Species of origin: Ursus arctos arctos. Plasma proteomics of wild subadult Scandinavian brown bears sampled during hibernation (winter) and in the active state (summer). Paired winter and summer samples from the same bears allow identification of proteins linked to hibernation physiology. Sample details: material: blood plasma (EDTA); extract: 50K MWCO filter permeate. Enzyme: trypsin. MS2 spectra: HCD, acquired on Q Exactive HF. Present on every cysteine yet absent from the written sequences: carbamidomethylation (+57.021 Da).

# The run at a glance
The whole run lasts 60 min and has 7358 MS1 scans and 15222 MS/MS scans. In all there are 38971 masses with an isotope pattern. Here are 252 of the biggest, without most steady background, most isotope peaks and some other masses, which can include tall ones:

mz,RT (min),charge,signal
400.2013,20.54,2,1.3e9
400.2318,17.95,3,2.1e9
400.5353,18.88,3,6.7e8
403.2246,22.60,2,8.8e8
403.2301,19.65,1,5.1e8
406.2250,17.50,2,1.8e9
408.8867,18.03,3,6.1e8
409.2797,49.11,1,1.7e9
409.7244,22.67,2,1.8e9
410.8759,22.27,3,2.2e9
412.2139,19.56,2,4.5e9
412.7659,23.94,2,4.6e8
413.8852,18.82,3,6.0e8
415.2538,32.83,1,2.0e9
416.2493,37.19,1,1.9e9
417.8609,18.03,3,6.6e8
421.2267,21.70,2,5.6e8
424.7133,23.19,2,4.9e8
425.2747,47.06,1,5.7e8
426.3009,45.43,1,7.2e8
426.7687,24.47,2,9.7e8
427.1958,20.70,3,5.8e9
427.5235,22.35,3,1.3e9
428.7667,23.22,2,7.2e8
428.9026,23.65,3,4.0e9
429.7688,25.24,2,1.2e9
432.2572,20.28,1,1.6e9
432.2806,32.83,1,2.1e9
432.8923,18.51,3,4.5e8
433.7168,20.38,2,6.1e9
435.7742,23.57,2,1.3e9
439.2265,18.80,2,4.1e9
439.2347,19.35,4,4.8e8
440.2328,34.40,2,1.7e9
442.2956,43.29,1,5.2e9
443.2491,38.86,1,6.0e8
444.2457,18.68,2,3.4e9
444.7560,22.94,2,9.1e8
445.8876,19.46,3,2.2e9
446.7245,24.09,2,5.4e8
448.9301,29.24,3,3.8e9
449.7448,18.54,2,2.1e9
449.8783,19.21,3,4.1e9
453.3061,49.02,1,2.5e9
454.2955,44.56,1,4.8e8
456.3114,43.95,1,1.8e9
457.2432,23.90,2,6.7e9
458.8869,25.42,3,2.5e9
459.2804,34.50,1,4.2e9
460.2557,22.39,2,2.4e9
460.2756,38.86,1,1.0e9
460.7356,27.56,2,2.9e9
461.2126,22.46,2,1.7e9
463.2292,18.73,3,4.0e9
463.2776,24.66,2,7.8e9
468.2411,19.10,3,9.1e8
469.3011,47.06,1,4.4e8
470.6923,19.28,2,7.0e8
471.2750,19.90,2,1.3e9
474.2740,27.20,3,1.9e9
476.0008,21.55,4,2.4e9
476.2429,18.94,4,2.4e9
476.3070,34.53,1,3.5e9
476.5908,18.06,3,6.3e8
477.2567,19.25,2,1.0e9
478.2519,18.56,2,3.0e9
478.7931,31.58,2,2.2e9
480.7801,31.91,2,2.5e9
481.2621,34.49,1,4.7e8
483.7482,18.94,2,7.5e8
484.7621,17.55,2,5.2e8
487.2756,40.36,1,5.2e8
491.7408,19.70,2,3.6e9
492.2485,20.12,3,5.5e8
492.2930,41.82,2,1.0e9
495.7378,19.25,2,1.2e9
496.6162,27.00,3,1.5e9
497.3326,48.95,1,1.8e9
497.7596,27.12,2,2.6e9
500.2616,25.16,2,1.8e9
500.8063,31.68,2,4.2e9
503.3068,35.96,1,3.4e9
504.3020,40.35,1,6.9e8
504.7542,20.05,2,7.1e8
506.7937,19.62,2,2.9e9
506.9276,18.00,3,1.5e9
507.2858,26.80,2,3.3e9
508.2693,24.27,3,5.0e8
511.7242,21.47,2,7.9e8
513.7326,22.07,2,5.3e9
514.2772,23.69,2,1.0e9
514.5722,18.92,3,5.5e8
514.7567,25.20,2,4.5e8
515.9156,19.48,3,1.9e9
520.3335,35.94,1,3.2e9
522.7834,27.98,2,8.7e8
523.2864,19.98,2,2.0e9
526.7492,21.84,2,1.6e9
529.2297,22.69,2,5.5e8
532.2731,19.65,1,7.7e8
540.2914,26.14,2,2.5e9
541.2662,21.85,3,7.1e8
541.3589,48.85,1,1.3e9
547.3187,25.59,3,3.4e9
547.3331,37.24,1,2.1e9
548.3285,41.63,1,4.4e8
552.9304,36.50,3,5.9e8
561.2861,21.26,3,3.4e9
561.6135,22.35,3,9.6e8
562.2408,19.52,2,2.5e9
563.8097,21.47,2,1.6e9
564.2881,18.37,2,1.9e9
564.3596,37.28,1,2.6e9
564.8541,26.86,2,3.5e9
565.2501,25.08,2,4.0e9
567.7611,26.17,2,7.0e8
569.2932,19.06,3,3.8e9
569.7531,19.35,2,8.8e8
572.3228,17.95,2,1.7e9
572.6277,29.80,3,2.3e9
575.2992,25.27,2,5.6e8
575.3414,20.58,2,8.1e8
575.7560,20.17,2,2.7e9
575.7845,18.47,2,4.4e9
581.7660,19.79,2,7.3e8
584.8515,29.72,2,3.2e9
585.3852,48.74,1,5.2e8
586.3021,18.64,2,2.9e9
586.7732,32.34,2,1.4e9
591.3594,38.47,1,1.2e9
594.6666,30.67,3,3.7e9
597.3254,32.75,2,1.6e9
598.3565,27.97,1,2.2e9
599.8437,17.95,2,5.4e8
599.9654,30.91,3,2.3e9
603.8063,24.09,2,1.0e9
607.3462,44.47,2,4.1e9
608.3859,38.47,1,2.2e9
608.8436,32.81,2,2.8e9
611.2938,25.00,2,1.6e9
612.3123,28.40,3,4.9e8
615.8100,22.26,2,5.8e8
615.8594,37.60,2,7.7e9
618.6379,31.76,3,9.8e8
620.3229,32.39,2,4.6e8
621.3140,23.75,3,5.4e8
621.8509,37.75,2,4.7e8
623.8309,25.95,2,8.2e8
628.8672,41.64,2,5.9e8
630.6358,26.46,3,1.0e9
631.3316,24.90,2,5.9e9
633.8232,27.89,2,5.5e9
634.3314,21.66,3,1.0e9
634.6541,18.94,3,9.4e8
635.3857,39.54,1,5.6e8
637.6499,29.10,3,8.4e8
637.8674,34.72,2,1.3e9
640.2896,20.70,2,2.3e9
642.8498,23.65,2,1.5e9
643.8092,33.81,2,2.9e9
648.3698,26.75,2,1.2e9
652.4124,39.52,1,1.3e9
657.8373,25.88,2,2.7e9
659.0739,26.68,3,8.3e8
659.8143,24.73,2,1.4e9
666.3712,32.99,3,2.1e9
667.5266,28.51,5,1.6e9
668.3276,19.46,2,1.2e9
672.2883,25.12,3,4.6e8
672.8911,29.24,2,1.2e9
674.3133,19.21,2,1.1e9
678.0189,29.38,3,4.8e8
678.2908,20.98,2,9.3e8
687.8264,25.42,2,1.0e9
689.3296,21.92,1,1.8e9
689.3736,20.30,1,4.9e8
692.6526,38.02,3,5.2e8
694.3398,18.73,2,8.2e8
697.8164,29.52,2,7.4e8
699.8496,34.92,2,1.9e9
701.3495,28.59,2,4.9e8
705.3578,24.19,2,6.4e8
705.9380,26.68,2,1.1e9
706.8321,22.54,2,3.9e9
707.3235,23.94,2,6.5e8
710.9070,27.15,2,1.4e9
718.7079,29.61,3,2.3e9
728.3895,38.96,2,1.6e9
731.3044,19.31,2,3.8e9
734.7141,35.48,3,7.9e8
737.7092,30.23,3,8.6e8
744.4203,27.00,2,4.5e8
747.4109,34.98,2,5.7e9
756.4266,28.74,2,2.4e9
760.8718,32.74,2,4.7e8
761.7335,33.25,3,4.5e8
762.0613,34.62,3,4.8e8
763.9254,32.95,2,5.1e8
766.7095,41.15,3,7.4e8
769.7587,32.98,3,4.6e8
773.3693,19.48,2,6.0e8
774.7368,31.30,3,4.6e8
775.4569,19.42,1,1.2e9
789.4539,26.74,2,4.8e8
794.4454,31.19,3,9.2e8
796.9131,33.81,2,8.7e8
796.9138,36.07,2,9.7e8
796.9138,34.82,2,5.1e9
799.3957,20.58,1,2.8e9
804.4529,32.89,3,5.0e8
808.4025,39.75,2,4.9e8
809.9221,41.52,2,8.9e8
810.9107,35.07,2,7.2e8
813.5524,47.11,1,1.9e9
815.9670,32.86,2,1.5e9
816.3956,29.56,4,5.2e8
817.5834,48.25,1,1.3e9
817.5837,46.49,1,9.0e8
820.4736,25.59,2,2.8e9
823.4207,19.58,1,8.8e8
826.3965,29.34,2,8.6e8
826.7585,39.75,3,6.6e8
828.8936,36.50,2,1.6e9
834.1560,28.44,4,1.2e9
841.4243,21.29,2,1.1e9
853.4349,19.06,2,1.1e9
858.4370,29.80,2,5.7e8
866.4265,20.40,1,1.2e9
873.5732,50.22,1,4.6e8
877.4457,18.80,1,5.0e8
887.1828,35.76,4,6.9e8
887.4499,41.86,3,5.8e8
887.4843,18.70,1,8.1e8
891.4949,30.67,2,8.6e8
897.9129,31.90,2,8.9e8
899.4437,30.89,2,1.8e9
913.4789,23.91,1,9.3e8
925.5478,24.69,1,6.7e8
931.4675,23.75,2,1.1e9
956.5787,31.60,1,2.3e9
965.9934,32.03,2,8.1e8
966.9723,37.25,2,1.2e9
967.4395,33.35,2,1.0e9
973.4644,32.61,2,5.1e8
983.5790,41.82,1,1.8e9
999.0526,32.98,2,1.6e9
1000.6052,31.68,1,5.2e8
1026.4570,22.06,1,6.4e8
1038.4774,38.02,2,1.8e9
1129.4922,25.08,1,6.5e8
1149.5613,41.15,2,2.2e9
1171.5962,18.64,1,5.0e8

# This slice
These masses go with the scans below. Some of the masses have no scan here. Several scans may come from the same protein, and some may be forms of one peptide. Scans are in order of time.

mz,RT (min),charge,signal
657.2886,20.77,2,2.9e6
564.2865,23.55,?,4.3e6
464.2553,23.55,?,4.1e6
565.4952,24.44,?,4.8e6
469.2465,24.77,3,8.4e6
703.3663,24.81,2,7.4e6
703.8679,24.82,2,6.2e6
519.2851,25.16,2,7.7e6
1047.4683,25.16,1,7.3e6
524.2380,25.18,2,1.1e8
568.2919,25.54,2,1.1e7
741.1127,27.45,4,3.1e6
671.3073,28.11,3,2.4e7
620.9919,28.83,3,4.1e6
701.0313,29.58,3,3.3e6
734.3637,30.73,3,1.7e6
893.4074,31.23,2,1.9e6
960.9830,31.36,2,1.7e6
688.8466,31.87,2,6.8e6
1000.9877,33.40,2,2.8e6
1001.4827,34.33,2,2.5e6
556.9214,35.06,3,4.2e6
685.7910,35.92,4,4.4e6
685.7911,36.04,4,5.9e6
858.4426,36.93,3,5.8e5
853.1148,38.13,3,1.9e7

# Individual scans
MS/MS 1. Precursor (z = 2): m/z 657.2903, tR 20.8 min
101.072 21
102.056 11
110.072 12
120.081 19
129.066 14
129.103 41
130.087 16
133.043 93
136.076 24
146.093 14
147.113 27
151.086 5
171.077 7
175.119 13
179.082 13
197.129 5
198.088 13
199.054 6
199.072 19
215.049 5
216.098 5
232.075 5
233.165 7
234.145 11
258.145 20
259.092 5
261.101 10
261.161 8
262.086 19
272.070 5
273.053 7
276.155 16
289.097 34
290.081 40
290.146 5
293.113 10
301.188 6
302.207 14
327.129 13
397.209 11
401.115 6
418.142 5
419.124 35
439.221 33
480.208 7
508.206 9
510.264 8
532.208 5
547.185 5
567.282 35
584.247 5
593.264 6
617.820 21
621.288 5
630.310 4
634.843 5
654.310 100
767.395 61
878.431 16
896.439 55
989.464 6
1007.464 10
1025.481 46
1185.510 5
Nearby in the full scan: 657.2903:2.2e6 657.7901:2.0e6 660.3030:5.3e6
What each peak is:
101.072: a2
102.056: immonium E
129.066: b2
129.103: y1-H2O
130.087: y1-NH3
133.043: immonium C(cam)
136.076: immonium Y
147.113: y1
198.088: internal SGA-H2O
216.098: internal SGA
232.075: internal AC
258.145: y2-H2O
259.092: internal EE
261.101: a3
262.086: internal CE-CO
272.070: internal CE-H2O
276.155: y2
289.097: b3
290.081: internal CE
293.113: internal YE
401.115: internal CEE-H2O
418.142: b4
419.124: internal CEE
439.221: y3
510.264: y4
532.208: internal CEEI
547.185: b5
567.282: y5
584.247: y10-H2O²⁺
593.264: y10²⁺
654.310: y6
767.395: y7
878.431: y8-H2O
896.439: y8
1007.464: y9-H2O
1025.481: y9
1185.510: y10
Sequences that fit: {"GACEEISGAYEK": "99%"}

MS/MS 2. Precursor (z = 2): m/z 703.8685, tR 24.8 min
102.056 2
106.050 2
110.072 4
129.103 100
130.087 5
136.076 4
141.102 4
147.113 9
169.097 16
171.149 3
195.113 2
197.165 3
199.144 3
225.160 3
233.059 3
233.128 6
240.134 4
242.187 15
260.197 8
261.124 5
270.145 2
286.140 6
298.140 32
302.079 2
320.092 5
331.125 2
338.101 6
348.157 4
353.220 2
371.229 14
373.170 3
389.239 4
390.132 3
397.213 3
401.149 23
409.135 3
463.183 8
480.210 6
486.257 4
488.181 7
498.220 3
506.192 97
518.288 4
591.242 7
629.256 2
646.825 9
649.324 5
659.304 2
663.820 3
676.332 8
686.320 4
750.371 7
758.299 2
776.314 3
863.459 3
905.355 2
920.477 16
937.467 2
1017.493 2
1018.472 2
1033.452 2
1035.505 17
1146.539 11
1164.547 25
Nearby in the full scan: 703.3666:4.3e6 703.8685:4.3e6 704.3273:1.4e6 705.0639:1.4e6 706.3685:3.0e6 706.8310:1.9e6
What each peak is:
102.056: immonium E
129.103: y1-H2O
130.087: y1-NH3
147.113: y1
242.187: y2-H2O
260.197: y2
286.140: internal N(deam)GL
371.229: y3-H2O
389.239: y3
390.132: internal MEE
518.288: y4
649.324: y5
750.371: y6
863.459: y7
920.477: y8
1017.493: y9-H2O
1018.472: y9-NH3
1035.505: y9
1146.539: y10-H2O
1164.547: y10
Sequences that fit: {"LQEN(deam)GLTMEELK picked at isotope +1": "90%"}

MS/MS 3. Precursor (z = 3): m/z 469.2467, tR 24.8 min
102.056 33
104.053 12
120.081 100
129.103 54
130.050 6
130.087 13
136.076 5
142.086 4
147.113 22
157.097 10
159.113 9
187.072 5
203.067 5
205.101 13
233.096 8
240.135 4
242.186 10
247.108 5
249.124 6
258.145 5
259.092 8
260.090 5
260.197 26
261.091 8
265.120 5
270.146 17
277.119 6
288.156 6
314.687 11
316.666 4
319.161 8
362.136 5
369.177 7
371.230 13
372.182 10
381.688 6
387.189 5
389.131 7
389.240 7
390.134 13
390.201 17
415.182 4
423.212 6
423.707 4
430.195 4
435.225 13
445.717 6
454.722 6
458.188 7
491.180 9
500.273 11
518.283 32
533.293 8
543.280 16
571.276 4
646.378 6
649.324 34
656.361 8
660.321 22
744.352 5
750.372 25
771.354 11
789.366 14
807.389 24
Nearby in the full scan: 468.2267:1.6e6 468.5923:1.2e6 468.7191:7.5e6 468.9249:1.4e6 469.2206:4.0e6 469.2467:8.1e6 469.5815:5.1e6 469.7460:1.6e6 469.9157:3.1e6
What each peak is:
102.056: immonium E
104.053: immonium M
129.103: y1-H2O
130.087: y1-NH3
147.113: y1
242.186: b2
260.197: y2
362.136: internal TME
371.230: b3
387.189: internal N(deam)GLT
389.240: y3
390.134: internal MEE
415.182: internal EN(deam)GL
430.195: internal KEN(deam)G
491.180: internal TMEE
500.273: y4-H2O
518.283: y4
543.280: b5
649.324: y5
656.361: b6
750.372: y6
Sequences that fit: {"LKEN(deam)GLTMEELK": "90%"}

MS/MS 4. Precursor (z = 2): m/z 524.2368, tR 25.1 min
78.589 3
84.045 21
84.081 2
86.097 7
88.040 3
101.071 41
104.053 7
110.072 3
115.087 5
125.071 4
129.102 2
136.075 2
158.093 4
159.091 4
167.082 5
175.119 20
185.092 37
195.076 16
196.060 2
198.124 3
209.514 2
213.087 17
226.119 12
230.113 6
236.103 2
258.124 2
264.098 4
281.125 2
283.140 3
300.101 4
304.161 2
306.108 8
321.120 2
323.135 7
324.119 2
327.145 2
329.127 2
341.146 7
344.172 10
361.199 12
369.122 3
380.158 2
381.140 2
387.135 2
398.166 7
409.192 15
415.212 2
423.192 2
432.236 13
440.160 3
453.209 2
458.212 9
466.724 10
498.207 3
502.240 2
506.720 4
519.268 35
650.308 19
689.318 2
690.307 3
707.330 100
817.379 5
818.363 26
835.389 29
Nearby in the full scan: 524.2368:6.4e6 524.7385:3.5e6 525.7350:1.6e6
What each peak is:
84.045: immonium Q-NH3
88.040: a1
101.071: immonium Q
104.053: immonium M
158.093: y1-NH3
159.091: immonium W
175.119: y1
185.092: a2
195.076: b2-H2O
198.124: internal PQ-CO
213.087: b2
226.119: internal PQ
258.124: internal AW
283.140: internal PQG
323.135: b3-H2O
324.119: b3-NH3
341.146: b3
344.172: y2-NH3
361.199: y2
380.158: b4-H2O
381.140: b4-NH3
398.166: b4
409.192: y7-H2O²⁺
415.212: y3-NH3
432.236: y3
458.212: y8-NH3²⁺
466.724: y8²⁺
502.240: y4-NH3
519.268: y4
650.308: y5
689.318: y6-H2O
690.307: y6-NH3
707.330: y6
817.379: y7-H2O
818.363: y7-NH3
835.389: y7
Sequences that fit: {"DPQGMSAWR": "99%"}

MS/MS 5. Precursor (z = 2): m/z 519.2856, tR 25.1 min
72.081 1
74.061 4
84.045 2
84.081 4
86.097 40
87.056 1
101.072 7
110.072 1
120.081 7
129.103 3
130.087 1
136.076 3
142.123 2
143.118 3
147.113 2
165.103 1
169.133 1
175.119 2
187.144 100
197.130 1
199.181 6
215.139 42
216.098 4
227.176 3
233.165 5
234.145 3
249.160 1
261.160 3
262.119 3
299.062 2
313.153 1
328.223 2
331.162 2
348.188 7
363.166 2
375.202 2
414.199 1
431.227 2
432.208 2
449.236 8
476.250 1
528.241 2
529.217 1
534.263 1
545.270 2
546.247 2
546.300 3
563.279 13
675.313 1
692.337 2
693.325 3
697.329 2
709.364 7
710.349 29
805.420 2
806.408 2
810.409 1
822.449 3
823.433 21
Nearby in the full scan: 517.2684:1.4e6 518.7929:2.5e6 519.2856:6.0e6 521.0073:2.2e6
What each peak is:
74.061: a1
84.081: immonium K-NH3
86.097: immonium L/I
87.056: immonium N
120.081: immonium F
129.103: y1-H2O
130.087: y1-NH3
147.113: y1
187.144: a2
197.130: b2-H2O
199.181: internal LI-CO
215.139: b2
216.098: internal NT
227.176: internal LI
233.165: internal IF-CO
234.145: y2
261.160: internal IF
262.119: internal FN
328.223: b3
331.162: y3-NH3
348.188: y3
363.166: internal FNT
375.202: internal IFN
431.227: y4-H2O
432.208: y4-NH3
449.236: y4
476.250: internal IFNT
545.270: y5-H2O
563.279: y5
692.337: y6-H2O
693.325: y6-NH3
710.349: y6
805.420: y7-H2O
806.408: y7-NH3
823.433: y7
Sequences that fit: {"TLIFNTNSK": "99%"}

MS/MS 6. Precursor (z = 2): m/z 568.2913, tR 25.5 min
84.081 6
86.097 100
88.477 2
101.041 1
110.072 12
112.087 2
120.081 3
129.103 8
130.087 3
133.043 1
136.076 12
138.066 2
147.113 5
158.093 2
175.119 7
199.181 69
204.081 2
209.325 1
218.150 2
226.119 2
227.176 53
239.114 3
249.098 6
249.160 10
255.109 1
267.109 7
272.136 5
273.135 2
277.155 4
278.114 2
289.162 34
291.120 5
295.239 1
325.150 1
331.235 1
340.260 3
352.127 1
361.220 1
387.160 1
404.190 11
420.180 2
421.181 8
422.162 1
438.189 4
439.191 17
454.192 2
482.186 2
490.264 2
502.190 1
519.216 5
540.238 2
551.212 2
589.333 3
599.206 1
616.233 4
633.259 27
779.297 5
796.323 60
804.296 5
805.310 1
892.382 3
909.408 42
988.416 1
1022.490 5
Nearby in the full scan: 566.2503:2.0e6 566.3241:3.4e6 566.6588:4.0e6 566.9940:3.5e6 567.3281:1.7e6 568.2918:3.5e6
What each peak is:
86.097: immonium L/I
112.087: immonium R-NH3
136.076: immonium Y
158.093: y1-NH3
175.119: y1
199.181: a2
227.176: b2
249.160: internal IY-CO
272.136: y2-NH3
277.155: internal IY
278.114: internal YN
289.162: y2
340.260: b3
387.160: y3-NH3
404.190: y3
502.190: y4-NH3
519.216: y4
616.233: y5-NH3
633.259: y5
779.297: y6-NH3
796.323: y6
892.382: y7-NH3
909.408: y7
1022.490: y8
Sequences that fit: {"LLIYNDDNR": "75%", "anything else": "25%"}

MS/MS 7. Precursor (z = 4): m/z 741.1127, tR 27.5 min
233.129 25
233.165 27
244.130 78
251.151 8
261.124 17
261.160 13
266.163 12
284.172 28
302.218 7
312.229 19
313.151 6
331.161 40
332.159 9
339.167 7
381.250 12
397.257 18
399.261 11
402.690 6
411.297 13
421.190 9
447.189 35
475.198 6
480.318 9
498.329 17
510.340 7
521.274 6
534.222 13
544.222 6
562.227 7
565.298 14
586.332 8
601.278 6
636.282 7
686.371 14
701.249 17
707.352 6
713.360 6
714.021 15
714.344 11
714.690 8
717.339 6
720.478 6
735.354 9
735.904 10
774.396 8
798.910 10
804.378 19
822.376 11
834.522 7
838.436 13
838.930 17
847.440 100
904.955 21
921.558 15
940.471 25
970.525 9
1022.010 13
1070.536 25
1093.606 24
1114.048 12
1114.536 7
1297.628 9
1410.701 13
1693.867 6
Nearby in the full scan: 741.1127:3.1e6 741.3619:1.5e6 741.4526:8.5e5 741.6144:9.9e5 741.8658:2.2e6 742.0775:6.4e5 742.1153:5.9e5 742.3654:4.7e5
What each peak is:
233.129: internal PY-CO
233.165: a2
244.130: internal GVS
251.151: internal IH
261.124: internal PY
261.160: b2
266.163: y2-H2O
284.172: y2
313.151: internal PNT
332.159: internal PYA
381.250: internal GPLI
397.257: y3
421.190: b3
447.189: internal PYAD
510.340: y4
565.298: y16³⁺
601.278: internal PNTCK
636.282: b6
707.352: a7
714.021: y20³⁺
717.339: b7-H2O
720.478: y6
735.354: b7
798.910: y15²⁺
804.378: b8-H2O
822.376: b8
834.522: y8
838.436: y16-H2O²⁺
838.930: y16-NH3²⁺
847.440: y16²⁺
904.955: y17²⁺
921.558: y9
940.471: y18²⁺
1022.010: y19²⁺
1070.536: y20²⁺
1093.606: y11
1114.048: y21²⁺
1693.867: y16
Sequences that fit: {"FLCTGGVSPYADPNTCKGDSGGPLIIHK": "99%"}

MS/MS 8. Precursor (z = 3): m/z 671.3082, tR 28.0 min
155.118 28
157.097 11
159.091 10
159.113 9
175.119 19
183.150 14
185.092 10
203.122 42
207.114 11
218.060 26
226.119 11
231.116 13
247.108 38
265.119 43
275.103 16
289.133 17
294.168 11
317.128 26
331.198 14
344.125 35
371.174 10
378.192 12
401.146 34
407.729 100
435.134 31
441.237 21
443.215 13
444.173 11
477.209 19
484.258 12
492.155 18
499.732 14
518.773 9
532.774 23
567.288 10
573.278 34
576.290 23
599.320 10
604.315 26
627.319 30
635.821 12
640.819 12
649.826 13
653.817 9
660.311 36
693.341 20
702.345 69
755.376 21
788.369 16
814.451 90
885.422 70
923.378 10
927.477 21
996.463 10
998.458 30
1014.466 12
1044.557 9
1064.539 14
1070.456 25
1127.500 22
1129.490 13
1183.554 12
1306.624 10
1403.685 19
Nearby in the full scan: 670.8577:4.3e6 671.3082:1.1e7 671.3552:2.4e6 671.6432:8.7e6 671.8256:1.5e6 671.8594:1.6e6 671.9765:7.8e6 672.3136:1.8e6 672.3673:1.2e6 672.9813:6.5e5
What each peak is:
265.119: a2
275.103: b2-H2O
435.134: b3-H2O
477.209: y4
492.155: b4-H2O
653.817: y12²⁺
693.341: y13-H2O²⁺
702.345: y13²⁺
1306.624: y12
1403.685: y13
Sequences that fit: {"EYCGVPSSGDKELLHSFS": "60%", "anything else": "40%"}

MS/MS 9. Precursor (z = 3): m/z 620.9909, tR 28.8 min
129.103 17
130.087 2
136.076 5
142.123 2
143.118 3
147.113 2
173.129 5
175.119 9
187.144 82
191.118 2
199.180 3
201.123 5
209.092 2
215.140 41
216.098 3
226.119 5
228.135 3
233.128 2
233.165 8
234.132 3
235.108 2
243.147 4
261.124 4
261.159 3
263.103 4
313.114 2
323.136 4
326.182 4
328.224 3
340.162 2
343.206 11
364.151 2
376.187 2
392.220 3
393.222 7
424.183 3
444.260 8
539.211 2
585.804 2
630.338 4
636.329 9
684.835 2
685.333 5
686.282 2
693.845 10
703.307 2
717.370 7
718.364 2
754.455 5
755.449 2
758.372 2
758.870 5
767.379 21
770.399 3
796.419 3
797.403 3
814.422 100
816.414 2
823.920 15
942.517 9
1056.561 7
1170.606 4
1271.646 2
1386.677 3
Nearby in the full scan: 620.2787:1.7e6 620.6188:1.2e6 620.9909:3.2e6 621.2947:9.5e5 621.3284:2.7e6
Relative to scan 5, this peptide measures about 823.39 Da heavier. Recurring here: that scan's b2 and b3. Shifted by that mass: scan 5's y5 to 1386.677 (y12 here).
What each peak is:
175.119: y1
187.144: a2
215.140: b2
216.098: internal NT
233.165: internal IF-CO
261.159: internal IF
326.182: y3-NH3
328.224: b3
343.206: y3
444.260: y4
630.338: y5
684.835: y12-H2O²⁺
685.333: y12-NH3²⁺
693.845: y12²⁺
717.370: y6
758.372: y13-H2O²⁺
758.870: y13-NH3²⁺
767.379: y13²⁺
796.419: y7-H2O
797.403: y7-NH3
814.422: y7
823.920: y14²⁺
942.517: y8
1386.677: y12
Sequences that fit: {"TLIFNTNS(fo)KPSWTPAR": "55%", "TLIFNT(fo)NSKPSWTPAR": "30%"}

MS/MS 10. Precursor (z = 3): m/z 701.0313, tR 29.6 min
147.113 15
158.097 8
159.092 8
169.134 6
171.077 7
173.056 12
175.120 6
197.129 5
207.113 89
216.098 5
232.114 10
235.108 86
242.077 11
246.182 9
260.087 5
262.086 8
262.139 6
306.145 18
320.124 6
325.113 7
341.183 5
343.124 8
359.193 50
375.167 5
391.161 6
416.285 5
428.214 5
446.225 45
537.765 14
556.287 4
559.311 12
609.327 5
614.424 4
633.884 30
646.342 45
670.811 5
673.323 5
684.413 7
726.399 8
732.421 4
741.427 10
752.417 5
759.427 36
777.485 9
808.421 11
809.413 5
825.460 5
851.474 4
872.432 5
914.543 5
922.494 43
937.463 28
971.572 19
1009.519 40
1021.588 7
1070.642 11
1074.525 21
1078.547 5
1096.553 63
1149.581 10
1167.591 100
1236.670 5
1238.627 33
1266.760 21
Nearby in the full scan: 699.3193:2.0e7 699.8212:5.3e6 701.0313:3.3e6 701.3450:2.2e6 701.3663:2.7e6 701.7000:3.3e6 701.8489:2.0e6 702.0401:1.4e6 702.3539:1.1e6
What each peak is:
147.113: y1
173.056: b2
242.077: b3-H2O
246.182: y2
260.087: b3
343.124: b4-H2O
416.285: y4
614.424: y6
633.884: y12²⁺
684.413: y13²⁺
732.421: y14-H2O²⁺
741.427: y14²⁺
777.485: y7
914.543: y8
971.572: y9
1070.642: y10
1266.760: y12
Sequences that fit: {"DGSTCVNTPVVGHYVVAVVK": "99%"}
Looks chimeric with: YAASSYLSLSPDK, 2+, precursor 701.35. Ions: b2 235.108, y2 262.139, b3 306.145, y3 359.193, y4 446.225, y5 559.311, y6 646.342, y7 759.427, y8 922.494, y9 1009.519, y10 1096.553, y11 1167.591, y12 1238.627

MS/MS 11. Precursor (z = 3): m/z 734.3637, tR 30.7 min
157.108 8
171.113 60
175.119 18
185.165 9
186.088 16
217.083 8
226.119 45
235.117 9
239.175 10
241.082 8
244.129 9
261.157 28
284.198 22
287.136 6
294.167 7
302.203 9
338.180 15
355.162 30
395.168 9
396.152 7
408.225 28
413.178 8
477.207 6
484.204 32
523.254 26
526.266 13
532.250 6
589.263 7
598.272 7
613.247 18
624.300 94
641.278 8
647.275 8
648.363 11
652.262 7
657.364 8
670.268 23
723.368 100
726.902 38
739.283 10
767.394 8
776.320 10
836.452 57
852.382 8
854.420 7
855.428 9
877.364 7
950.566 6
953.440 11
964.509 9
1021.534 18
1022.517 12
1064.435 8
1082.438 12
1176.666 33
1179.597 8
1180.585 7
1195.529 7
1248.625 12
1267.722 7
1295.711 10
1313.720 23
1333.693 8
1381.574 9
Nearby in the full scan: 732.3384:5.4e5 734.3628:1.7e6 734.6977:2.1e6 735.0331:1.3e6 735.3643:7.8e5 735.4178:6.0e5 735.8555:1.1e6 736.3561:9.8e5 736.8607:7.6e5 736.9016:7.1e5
What each peak is:
171.113: b2
186.088: internal GQ
217.083: internal TD
226.119: internal PQ
244.129: y2-NH3
261.157: y2
284.198: b3
287.136: internal TGQ
355.162: internal PQE
408.225: y3
484.204: internal PQEE
523.254: y4
613.247: internal PQEEE
624.300: y5
670.268: internal PQEEEG
723.368: y6
767.394: b7
836.452: y7
964.509: y8
1021.534: y9
1179.597: y11
1248.625: y12
Sequences that fit: {"AVLPQEEEGS(-h2o)GTGQLVTDFNK": "70%", "AVLPQEEEGSGT(-h2o)GQLVTDFNK": "10%", "AVLPQEEE(-h2o)GSGTGQLVTDFNK": "5%"}

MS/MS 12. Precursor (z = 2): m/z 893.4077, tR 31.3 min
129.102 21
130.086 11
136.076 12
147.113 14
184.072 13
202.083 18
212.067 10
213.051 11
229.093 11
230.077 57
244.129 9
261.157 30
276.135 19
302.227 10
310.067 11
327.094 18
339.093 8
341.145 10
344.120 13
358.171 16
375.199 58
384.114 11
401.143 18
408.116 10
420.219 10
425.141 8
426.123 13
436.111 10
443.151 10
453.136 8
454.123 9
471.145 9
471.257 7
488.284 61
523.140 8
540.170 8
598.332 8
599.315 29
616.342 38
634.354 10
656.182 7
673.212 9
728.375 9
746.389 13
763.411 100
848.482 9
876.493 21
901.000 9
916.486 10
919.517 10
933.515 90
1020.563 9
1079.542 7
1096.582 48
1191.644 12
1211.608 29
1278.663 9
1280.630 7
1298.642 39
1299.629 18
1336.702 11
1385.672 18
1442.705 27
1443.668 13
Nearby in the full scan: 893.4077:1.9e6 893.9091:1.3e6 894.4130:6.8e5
What each peak is:
129.102: y1-H2O
130.086: y1-NH3
136.076: immonium Y
147.113: y1
202.083: a2
212.067: b2-H2O
213.051: b2-NH3
229.093: internal NN
230.077: b2
244.129: y2-NH3
261.157: y2
276.135: internal FQ
327.094: b3-NH3
344.120: b3
358.171: y3-NH3
375.199: y3
384.114: b4-NH3
401.143: b4
471.145: b5-NH3
471.257: y4-NH3
488.284: y4
599.315: y5-NH3
616.342: y5
673.212: b7-NH3
746.389: y6-NH3
763.411: y6
876.493: y7
916.486: y8-NH3
933.515: y8
1096.582: y9
1211.608: y10
1280.630: y11-H2O
1298.642: y11
1385.672: y12
1442.705: y13
Sequences that fit: {"NDNGSSDYGIFQLNNK": "99%"}

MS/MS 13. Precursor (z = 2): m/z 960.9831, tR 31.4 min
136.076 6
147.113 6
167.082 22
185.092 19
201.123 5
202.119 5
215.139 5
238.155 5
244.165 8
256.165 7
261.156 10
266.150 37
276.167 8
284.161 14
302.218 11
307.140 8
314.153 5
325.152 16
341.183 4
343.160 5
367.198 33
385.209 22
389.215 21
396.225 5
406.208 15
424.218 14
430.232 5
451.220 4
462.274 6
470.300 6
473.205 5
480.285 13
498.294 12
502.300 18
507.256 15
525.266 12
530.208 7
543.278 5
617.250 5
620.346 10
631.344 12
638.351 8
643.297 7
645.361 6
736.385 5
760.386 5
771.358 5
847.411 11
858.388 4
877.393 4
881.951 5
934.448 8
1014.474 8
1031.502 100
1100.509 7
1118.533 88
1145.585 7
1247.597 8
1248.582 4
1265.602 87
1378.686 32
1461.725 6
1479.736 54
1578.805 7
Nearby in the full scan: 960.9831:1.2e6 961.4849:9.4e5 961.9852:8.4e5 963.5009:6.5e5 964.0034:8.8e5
What each peak is:
147.113: y1
167.082: internal PS-H2O
185.092: internal PS
201.123: internal VT
215.139: internal TL
261.156: y2
266.150: internal PSV-H2O
284.161: internal PSV
325.152: b4-H2O
343.160: b4
385.209: internal PSVT
389.215: y4
424.218: b5-H2O
498.294: internal PSVTL
502.300: y5
525.266: b6-H2O
530.208: internal PSSEE
543.278: b6
631.344: y6
638.351: b7-H2O
643.297: internal PSSEEL
645.361: internal PSVTLF
760.386: y7
847.411: y8
881.951: y17²⁺
934.448: y9
1014.474: y10-NH3
1031.502: y10
1118.533: y11
1247.597: y12-H2O
1248.582: y12-NH3
1265.602: y12
1378.686: y13
1461.725: y14-H2O
1479.736: y14
1578.805: y15
Sequences that fit: {"SAPSVTLFSPSSEELGANK": "75%", "anything else": "25%"}

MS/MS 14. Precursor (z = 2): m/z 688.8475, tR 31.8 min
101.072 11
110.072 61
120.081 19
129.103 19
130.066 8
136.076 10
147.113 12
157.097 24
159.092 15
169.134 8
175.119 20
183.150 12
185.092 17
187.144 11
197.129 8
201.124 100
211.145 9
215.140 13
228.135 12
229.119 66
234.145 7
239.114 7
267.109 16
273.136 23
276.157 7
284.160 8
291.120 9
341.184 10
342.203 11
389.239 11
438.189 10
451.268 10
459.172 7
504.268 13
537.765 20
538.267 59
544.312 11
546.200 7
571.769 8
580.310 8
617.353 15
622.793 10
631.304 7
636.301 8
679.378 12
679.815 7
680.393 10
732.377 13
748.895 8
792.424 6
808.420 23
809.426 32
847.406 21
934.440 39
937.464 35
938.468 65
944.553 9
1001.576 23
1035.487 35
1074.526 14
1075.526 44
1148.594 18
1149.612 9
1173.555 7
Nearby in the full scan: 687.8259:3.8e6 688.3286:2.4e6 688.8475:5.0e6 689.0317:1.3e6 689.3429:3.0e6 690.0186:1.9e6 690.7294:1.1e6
What each peak is:
129.103: y1-H2O
147.113: y1
201.124: a2
229.119: b2
276.157: y2
342.203: b3
389.239: y3
459.172: internal N(deam)DID
504.268: y4
617.353: y5
732.377: y6
847.406: y7
934.440: y8
1035.487: y9
Sequences that fit: {"DILTSN(deam)DIDIEK": "99%"}

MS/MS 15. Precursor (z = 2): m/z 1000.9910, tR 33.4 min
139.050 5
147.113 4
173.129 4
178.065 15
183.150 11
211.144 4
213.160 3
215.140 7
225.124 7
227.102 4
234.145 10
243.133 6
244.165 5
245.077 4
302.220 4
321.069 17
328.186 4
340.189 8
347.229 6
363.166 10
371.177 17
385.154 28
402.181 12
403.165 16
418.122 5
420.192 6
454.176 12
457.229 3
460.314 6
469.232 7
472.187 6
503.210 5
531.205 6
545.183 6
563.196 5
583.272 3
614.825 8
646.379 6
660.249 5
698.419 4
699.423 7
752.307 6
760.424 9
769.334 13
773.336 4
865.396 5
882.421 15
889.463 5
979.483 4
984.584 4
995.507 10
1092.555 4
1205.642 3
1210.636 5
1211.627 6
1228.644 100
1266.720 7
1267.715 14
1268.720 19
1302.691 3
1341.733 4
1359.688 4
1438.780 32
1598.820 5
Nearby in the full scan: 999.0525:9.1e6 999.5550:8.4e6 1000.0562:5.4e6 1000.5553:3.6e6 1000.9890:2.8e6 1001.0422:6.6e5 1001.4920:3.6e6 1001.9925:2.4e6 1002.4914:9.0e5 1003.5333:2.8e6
What each peak is:
147.113: y1
183.150: internal PI-CO
211.144: internal PI
215.140: a2
225.124: b2-H2O
227.102: internal PE
234.145: y2
243.133: b2
321.069: internal CC
340.189: internal IPE
347.229: y3
371.177: internal CPI
385.154: b3-H2O
403.165: b3
418.122: internal CCP
460.314: y4
469.232: internal PELE
531.205: internal LCCP
545.183: b4-H2O
563.196: b4
583.272: internal PELEN
614.825: y11²⁺
646.379: y6
660.249: b5
760.424: y7
773.336: b6
889.463: y8
1210.636: y11-H2O
1211.627: y11-NH3
1228.644: y11
1341.733: y12
1438.780: y13
1598.820: y14
Sequences that fit: {"ELCCPIPELENGEIISK": "99%"}

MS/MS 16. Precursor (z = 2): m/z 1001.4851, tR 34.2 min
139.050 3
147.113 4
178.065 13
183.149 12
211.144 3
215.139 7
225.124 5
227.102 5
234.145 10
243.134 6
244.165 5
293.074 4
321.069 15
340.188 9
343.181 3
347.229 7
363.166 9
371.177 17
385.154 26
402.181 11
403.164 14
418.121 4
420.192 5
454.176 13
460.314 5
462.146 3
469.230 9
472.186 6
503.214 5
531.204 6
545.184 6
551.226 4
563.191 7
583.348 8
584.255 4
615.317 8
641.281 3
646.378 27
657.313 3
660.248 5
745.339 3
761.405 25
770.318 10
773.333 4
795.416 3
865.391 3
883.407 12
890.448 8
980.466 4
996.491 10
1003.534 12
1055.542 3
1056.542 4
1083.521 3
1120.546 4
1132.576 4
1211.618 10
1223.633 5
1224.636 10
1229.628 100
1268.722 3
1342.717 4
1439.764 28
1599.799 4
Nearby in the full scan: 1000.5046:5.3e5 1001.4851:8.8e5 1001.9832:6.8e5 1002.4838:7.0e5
Against scan 15, this peptide measures about 0.99 Da heavier. Recurring here: that scan's b4, b5, b6, y1, y2, y3, y4 and y6. Shifted by that mass, divided by the ion's charge: scan 15's y7 to 761.405, y8 to 890.448, y11 to 1229.628, y11²⁺ to 615.317, y12 to 1342.717.
What each peak is:
147.113: y1
183.149: internal PI-CO
211.144: internal PI
215.139: a2
225.124: b2-H2O
227.102: internal PE
234.145: y2
243.134: b2
293.074: internal CC-CO
321.069: internal CC
340.188: internal IPE
347.229: y3
371.177: internal CPI
385.154: b3-H2O
403.164: b3
418.121: internal CCP
460.314: y4
469.230: internal PELE
531.204: internal LCCP
545.184: b4-H2O
563.191: b4
584.255: internal PELEN(deam)
615.317: y11²⁺
641.281: internal PELEN(deam)G
646.378: y6
660.248: b5
745.339: a6
761.405: y7
773.333: b6
890.448: y8
1003.534: y9
1132.576: y10
1211.618: y11-H2O
1229.628: y11
1342.717: y12
1439.764: y13
1599.799: y14
Sequences that fit: {"ELCCPIPELEN(deam)GEIISK": "99%"}

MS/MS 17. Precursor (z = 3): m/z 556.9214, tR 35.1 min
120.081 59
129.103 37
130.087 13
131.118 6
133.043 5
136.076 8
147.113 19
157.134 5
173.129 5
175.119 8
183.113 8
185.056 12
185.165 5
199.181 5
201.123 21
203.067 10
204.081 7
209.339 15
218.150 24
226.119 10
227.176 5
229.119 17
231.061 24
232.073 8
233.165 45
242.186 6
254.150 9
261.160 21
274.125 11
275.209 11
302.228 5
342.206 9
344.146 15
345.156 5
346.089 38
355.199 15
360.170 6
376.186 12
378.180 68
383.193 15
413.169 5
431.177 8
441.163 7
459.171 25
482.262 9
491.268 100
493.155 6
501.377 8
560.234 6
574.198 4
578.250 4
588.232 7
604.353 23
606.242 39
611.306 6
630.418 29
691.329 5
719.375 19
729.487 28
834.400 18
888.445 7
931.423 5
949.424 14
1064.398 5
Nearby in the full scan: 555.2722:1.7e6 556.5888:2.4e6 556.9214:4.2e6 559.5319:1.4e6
What each peak is:
120.081: immonium F
129.103: y1-H2O
130.087: y1-NH3
133.043: immonium C(cam)
147.113: y1
199.181: internal II-CO
201.123: y2-NH3
203.067: internal DD-CO
204.081: internal CA-CO
218.150: y2
227.176: internal II
229.119: internal LD
231.061: internal DD
232.073: internal CA
233.165: a2
261.160: b2
344.146: internal LDD
346.089: internal DDD
360.170: y3-H2O
376.186: b3
378.180: y3
459.171: internal LDDD
491.268: y4
578.250: a5
588.232: b5-H2O
604.353: y5
606.242: b5
719.375: y6
834.400: y7
931.423: y8-H2O
949.424: y8
1064.398: b9
Sequences that fit: {"FLDDDIDDDIICAK picked at isotope +1": "99%"}

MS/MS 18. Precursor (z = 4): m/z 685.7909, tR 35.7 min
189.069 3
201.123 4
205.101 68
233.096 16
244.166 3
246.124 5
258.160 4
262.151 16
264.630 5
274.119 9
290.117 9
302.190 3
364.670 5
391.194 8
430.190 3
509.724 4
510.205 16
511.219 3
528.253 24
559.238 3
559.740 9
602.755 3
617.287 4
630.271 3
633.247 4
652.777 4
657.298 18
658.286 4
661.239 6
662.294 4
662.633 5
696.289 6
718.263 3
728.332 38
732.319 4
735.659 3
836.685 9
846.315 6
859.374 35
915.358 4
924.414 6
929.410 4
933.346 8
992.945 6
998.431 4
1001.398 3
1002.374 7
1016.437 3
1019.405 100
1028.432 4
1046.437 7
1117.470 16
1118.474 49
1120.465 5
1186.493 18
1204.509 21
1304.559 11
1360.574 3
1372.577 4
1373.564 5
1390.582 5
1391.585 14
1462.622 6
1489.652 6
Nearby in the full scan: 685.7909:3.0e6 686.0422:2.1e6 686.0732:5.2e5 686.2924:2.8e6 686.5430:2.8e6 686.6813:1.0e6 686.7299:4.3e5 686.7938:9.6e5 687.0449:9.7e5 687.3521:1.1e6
What each peak is:
189.069: internal MG
201.123: internal SL
205.101: a2
233.096: b2
246.124: internal SW-CO
262.151: y2
264.630: y4²⁺
274.119: internal SW
290.117: b3
364.670: y6²⁺
391.194: y3
430.190: y7²⁺
510.205: y8²⁺
528.253: y4
559.740: y9²⁺
652.777: y10²⁺
657.298: y5
662.294: y17³⁺
662.633: y17³⁺ M+1
728.332: y6
735.659: y19³⁺
836.685: y22³⁺
859.374: y7
924.414: y16²⁺
992.945: y17²⁺
1001.398: y8-H2O
1002.374: y8-NH3
1019.405: y8
1118.474: y9
1304.559: y10
1373.564: y11-H2O
1391.585: y11
1462.622: y12
Sequences that fit: {"TMGMDGYHGQSLASWVCMAEHESR": "99%"}

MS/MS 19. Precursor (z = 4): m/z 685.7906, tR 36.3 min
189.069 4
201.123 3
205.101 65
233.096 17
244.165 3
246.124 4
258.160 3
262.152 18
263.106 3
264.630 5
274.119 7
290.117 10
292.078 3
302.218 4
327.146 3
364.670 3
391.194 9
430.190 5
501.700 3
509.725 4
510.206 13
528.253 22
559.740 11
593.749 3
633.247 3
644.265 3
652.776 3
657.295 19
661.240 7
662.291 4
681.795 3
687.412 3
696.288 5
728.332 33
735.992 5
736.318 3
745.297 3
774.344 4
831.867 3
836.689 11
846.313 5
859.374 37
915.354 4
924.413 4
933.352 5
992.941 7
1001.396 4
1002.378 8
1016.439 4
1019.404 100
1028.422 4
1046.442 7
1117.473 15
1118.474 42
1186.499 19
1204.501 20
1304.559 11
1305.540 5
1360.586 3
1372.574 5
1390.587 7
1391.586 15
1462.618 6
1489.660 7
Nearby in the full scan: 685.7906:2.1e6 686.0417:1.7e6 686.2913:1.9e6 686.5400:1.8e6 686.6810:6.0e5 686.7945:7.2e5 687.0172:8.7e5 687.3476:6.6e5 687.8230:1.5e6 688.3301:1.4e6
Same precursor as scan 18. Recurring here: that scan's y10, y10²⁺, y11, y12, y16²⁺, y17²⁺, y17³⁺ and y22³⁺.
What each peak is:
189.069: internal MG
201.123: internal SL
205.101: a2
233.096: b2
246.124: internal SW-CO
262.152: y2
264.630: y4²⁺
274.119: internal SW
290.117: b3
292.078: internal CM
364.670: y6²⁺
391.194: y3
430.190: y7²⁺
510.206: y8²⁺
528.253: y4
559.740: y9²⁺
644.265: y10-NH3²⁺
652.776: y10²⁺
657.295: y5
662.291: y17³⁺
728.332: y6
831.867: y14²⁺
836.689: y22³⁺
859.374: y7
924.413: y16²⁺
992.941: y17²⁺
1001.396: y8-H2O
1002.378: y8-NH3
1019.404: y8
1118.474: y9
1304.559: y10
1391.586: y11
1462.618: y12
Sequences that fit: {"TMGMDGYHGQSLASWVCMAEHESR": "99%"}

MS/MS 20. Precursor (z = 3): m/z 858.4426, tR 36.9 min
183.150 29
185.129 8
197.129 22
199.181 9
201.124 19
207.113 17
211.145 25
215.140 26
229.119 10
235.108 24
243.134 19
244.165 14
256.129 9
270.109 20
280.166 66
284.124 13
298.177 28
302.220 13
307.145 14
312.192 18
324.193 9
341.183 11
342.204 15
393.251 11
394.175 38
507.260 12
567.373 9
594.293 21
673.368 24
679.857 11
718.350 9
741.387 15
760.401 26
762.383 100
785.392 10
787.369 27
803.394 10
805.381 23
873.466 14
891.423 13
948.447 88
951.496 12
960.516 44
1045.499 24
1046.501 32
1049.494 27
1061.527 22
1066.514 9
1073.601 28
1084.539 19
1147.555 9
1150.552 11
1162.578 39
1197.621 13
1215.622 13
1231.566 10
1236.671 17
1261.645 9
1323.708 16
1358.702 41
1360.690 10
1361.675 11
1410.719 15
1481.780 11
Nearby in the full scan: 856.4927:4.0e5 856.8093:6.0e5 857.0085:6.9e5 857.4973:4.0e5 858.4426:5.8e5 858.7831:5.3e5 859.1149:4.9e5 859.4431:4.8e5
What each peak is:
201.124: a2
229.119: b2
256.129: internal PAS
280.166: internal PLS-H2O
284.124: internal GEP
298.177: internal PLS
307.145: y2
312.192: internal TPL
394.175: y3
507.260: y4
594.293: y5
679.857: y13²⁺
762.383: y7
787.369: b7-H2O
805.381: b7
891.423: y8
948.447: y9
1061.527: y10
1084.539: b10-H2O
1162.578: y11
1197.621: b11-H2O
1215.622: b11
1261.645: y12
1358.702: y13
Sequences that fit: {"EVVM(ox)TQTPLSLPVTLGEPASISCK": "99%"}

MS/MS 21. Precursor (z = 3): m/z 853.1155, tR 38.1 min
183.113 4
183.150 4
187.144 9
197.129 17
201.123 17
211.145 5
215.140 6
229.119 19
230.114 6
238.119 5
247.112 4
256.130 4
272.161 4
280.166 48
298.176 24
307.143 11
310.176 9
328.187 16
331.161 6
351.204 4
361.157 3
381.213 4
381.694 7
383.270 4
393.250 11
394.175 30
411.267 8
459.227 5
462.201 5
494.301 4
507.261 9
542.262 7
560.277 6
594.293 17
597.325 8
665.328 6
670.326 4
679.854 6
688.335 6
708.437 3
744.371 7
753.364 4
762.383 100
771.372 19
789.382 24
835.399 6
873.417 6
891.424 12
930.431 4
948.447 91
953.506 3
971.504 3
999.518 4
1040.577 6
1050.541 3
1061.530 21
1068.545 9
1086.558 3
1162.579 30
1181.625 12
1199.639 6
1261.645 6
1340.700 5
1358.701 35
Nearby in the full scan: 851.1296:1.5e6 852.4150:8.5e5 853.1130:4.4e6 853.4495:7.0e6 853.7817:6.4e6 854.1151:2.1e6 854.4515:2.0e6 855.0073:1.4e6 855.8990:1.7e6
Relative to scan 20, the neutral mass is about 15.98 Da lighter. Shared peaks include scan 20's y7, y8, y9, y10, y11, y12, y13 and y13²⁺. Moved by the same mass: that scan's b7 to 789.382, b11 to 1199.639.
What each peak is:
183.150: internal PL-CO
187.144: internal TL-CO
197.129: internal PV
201.123: a2
211.145: internal PL
215.140: internal TL
229.119: b2
230.114: internal TQ
238.119: internal PAS-H2O
256.130: internal PAS
272.161: internal TLG
280.166: internal PLS-H2O
298.176: internal PLS
307.143: y2
310.176: b3-H2O
328.187: b3
331.161: internal TQT
361.157: internal MTQ
381.694: y7²⁺
394.175: y3
459.227: b4
462.201: internal MTQT
507.261: y4
542.262: b5-H2O
560.277: b5
594.293: y5
597.325: internal PVTLGE
665.328: y6
670.326: b6-H2O
679.854: y13²⁺
688.335: b6
744.371: y7-H2O
762.383: y7
771.372: b7-H2O
789.382: b7
873.417: y8-H2O
891.424: y8
930.431: y9-H2O
948.447: y9
999.518: b9
1061.530: y10
1068.545: b10-H2O
1086.558: b10
1162.579: y11
1181.625: b11-H2O
1199.639: b11
1261.645: y12
1340.700: y13-H2O
1358.701: y13
Sequences that fit: {"EVVMTQTPLSLPVTLGEPASISCK": "99%"}

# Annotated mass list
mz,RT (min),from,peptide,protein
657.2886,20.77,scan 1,GACEEISGAYEK,Protein AMBP (A0A384DH26)
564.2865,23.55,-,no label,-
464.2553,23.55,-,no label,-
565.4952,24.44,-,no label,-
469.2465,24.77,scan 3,LKEN(deam)GLTMEELK,a variant or close relative of C4BPB
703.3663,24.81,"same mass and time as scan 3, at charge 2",LKEN(deam)GLTMEELK,a variant or close relative of C4BPB
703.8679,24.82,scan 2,LQEN(deam)GLTMEELK picked at isotope +1,C4BPB
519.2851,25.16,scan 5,TLIFNTNSK,Ig-like domain-containing protein (A0A452R730)
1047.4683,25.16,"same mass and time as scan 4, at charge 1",DPQGMSAWR,Glycosyl hydrolases family 22 (GH22) domain-containing protein (A0A452SSC5)
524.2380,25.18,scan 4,DPQGMSAWR,Glycosyl hydrolases family 22 (GH22) domain-containing protein (A0A452SSC5)
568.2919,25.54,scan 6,LLIYNDDNR (uncertain),-
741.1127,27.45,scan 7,FLCTGGVSPYADPNTCKGDSGGPLIIHK,CFB
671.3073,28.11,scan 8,EYCGVPSSGDKELLHSFS (uncertain),"Protein AMBP (A0A384DH26), if the peptide is right"
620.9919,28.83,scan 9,TLIFNTNS(fo)KPSWTPAR (site uncertain),Ig-like domain-containing protein (A0A452R730)
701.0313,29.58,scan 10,DGSTCVNTPVVGHYVVAVVK,Inhibitor of carbonic anhydrase isoform X1 (A0A384DI55)
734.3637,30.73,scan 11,AVLPQEEEGS(-h2o)GTGQLVTDFNK (site uncertain),Protein AMBP (A0A384DH26)
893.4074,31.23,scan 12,NDNGSSDYGIFQLNNK,Glycosyl hydrolases family 22 (GH22) domain-containing protein (A0A452SSC5)
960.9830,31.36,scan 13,SAPSVTLFSPSSEELGANK (uncertain),-
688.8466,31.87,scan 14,DILTSN(deam)DIDIEK,APOD
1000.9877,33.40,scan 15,ELCCPIPELENGEIISK,Complement component 4 binding protein alpha (A0A452S6A7)
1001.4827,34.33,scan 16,ELCCPIPELEN(deam)GEIISK,Complement component 4 binding protein alpha (A0A452S6A7)
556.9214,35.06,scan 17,FLDDDIDDDIICAK picked at isotope +1,Glycosyl hydrolases family 22 (GH22) domain-containing protein (A0A452SSC5)
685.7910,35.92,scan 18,TMGMDGYHGQSLASWVCMAEHESR,Glycosyl hydrolases family 22 (GH22) domain-containing protein (A0A452SSC5)
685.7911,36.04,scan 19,TMGMDGYHGQSLASWVCMAEHESR,Glycosyl hydrolases family 22 (GH22) domain-containing protein (A0A452SSC5)
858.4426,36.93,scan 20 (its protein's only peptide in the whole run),EVVM(ox)TQTPLSLPVTLGEPASISCK,Ig-like domain-containing protein (A0A452R8L2) (rests on one peptide)
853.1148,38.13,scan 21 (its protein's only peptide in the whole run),EVVMTQTPLSLPVTLGEPASISCK,Ig-like domain-containing protein (A0A452R8L2) (rests on one peptide)

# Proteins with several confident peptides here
- Scans 1 and 11: 2 peptides of Protein AMBP (LOC103678663, A0A384DH26, Ursus maritimus). These scans cover residues 89-100 and 206-226 of its 352 residues. Scan 8 may belong here too.
- Scans 2 and 3: 2 peptides of Complement component 4 binding protein beta (C4BPB, A0A452S6F2, Ursus americanus) or of its close relatives.
- Scans 4, 12, 17, 18 and 19: 4 peptides of Glycosyl hydrolases family 22 (GH22) domain-containing protein (LOC123794798, A0A452SSC5, Ursus americanus). These scans cover residues 33-56, 66-81, 102-115 and 120-128 of its 148 residues.
- Scans 5 and 9: 2 peptides of Ig-like domain-containing protein (A0A452R730, Ursus americanus). These scans cover residues 48-63 of its 104 residues.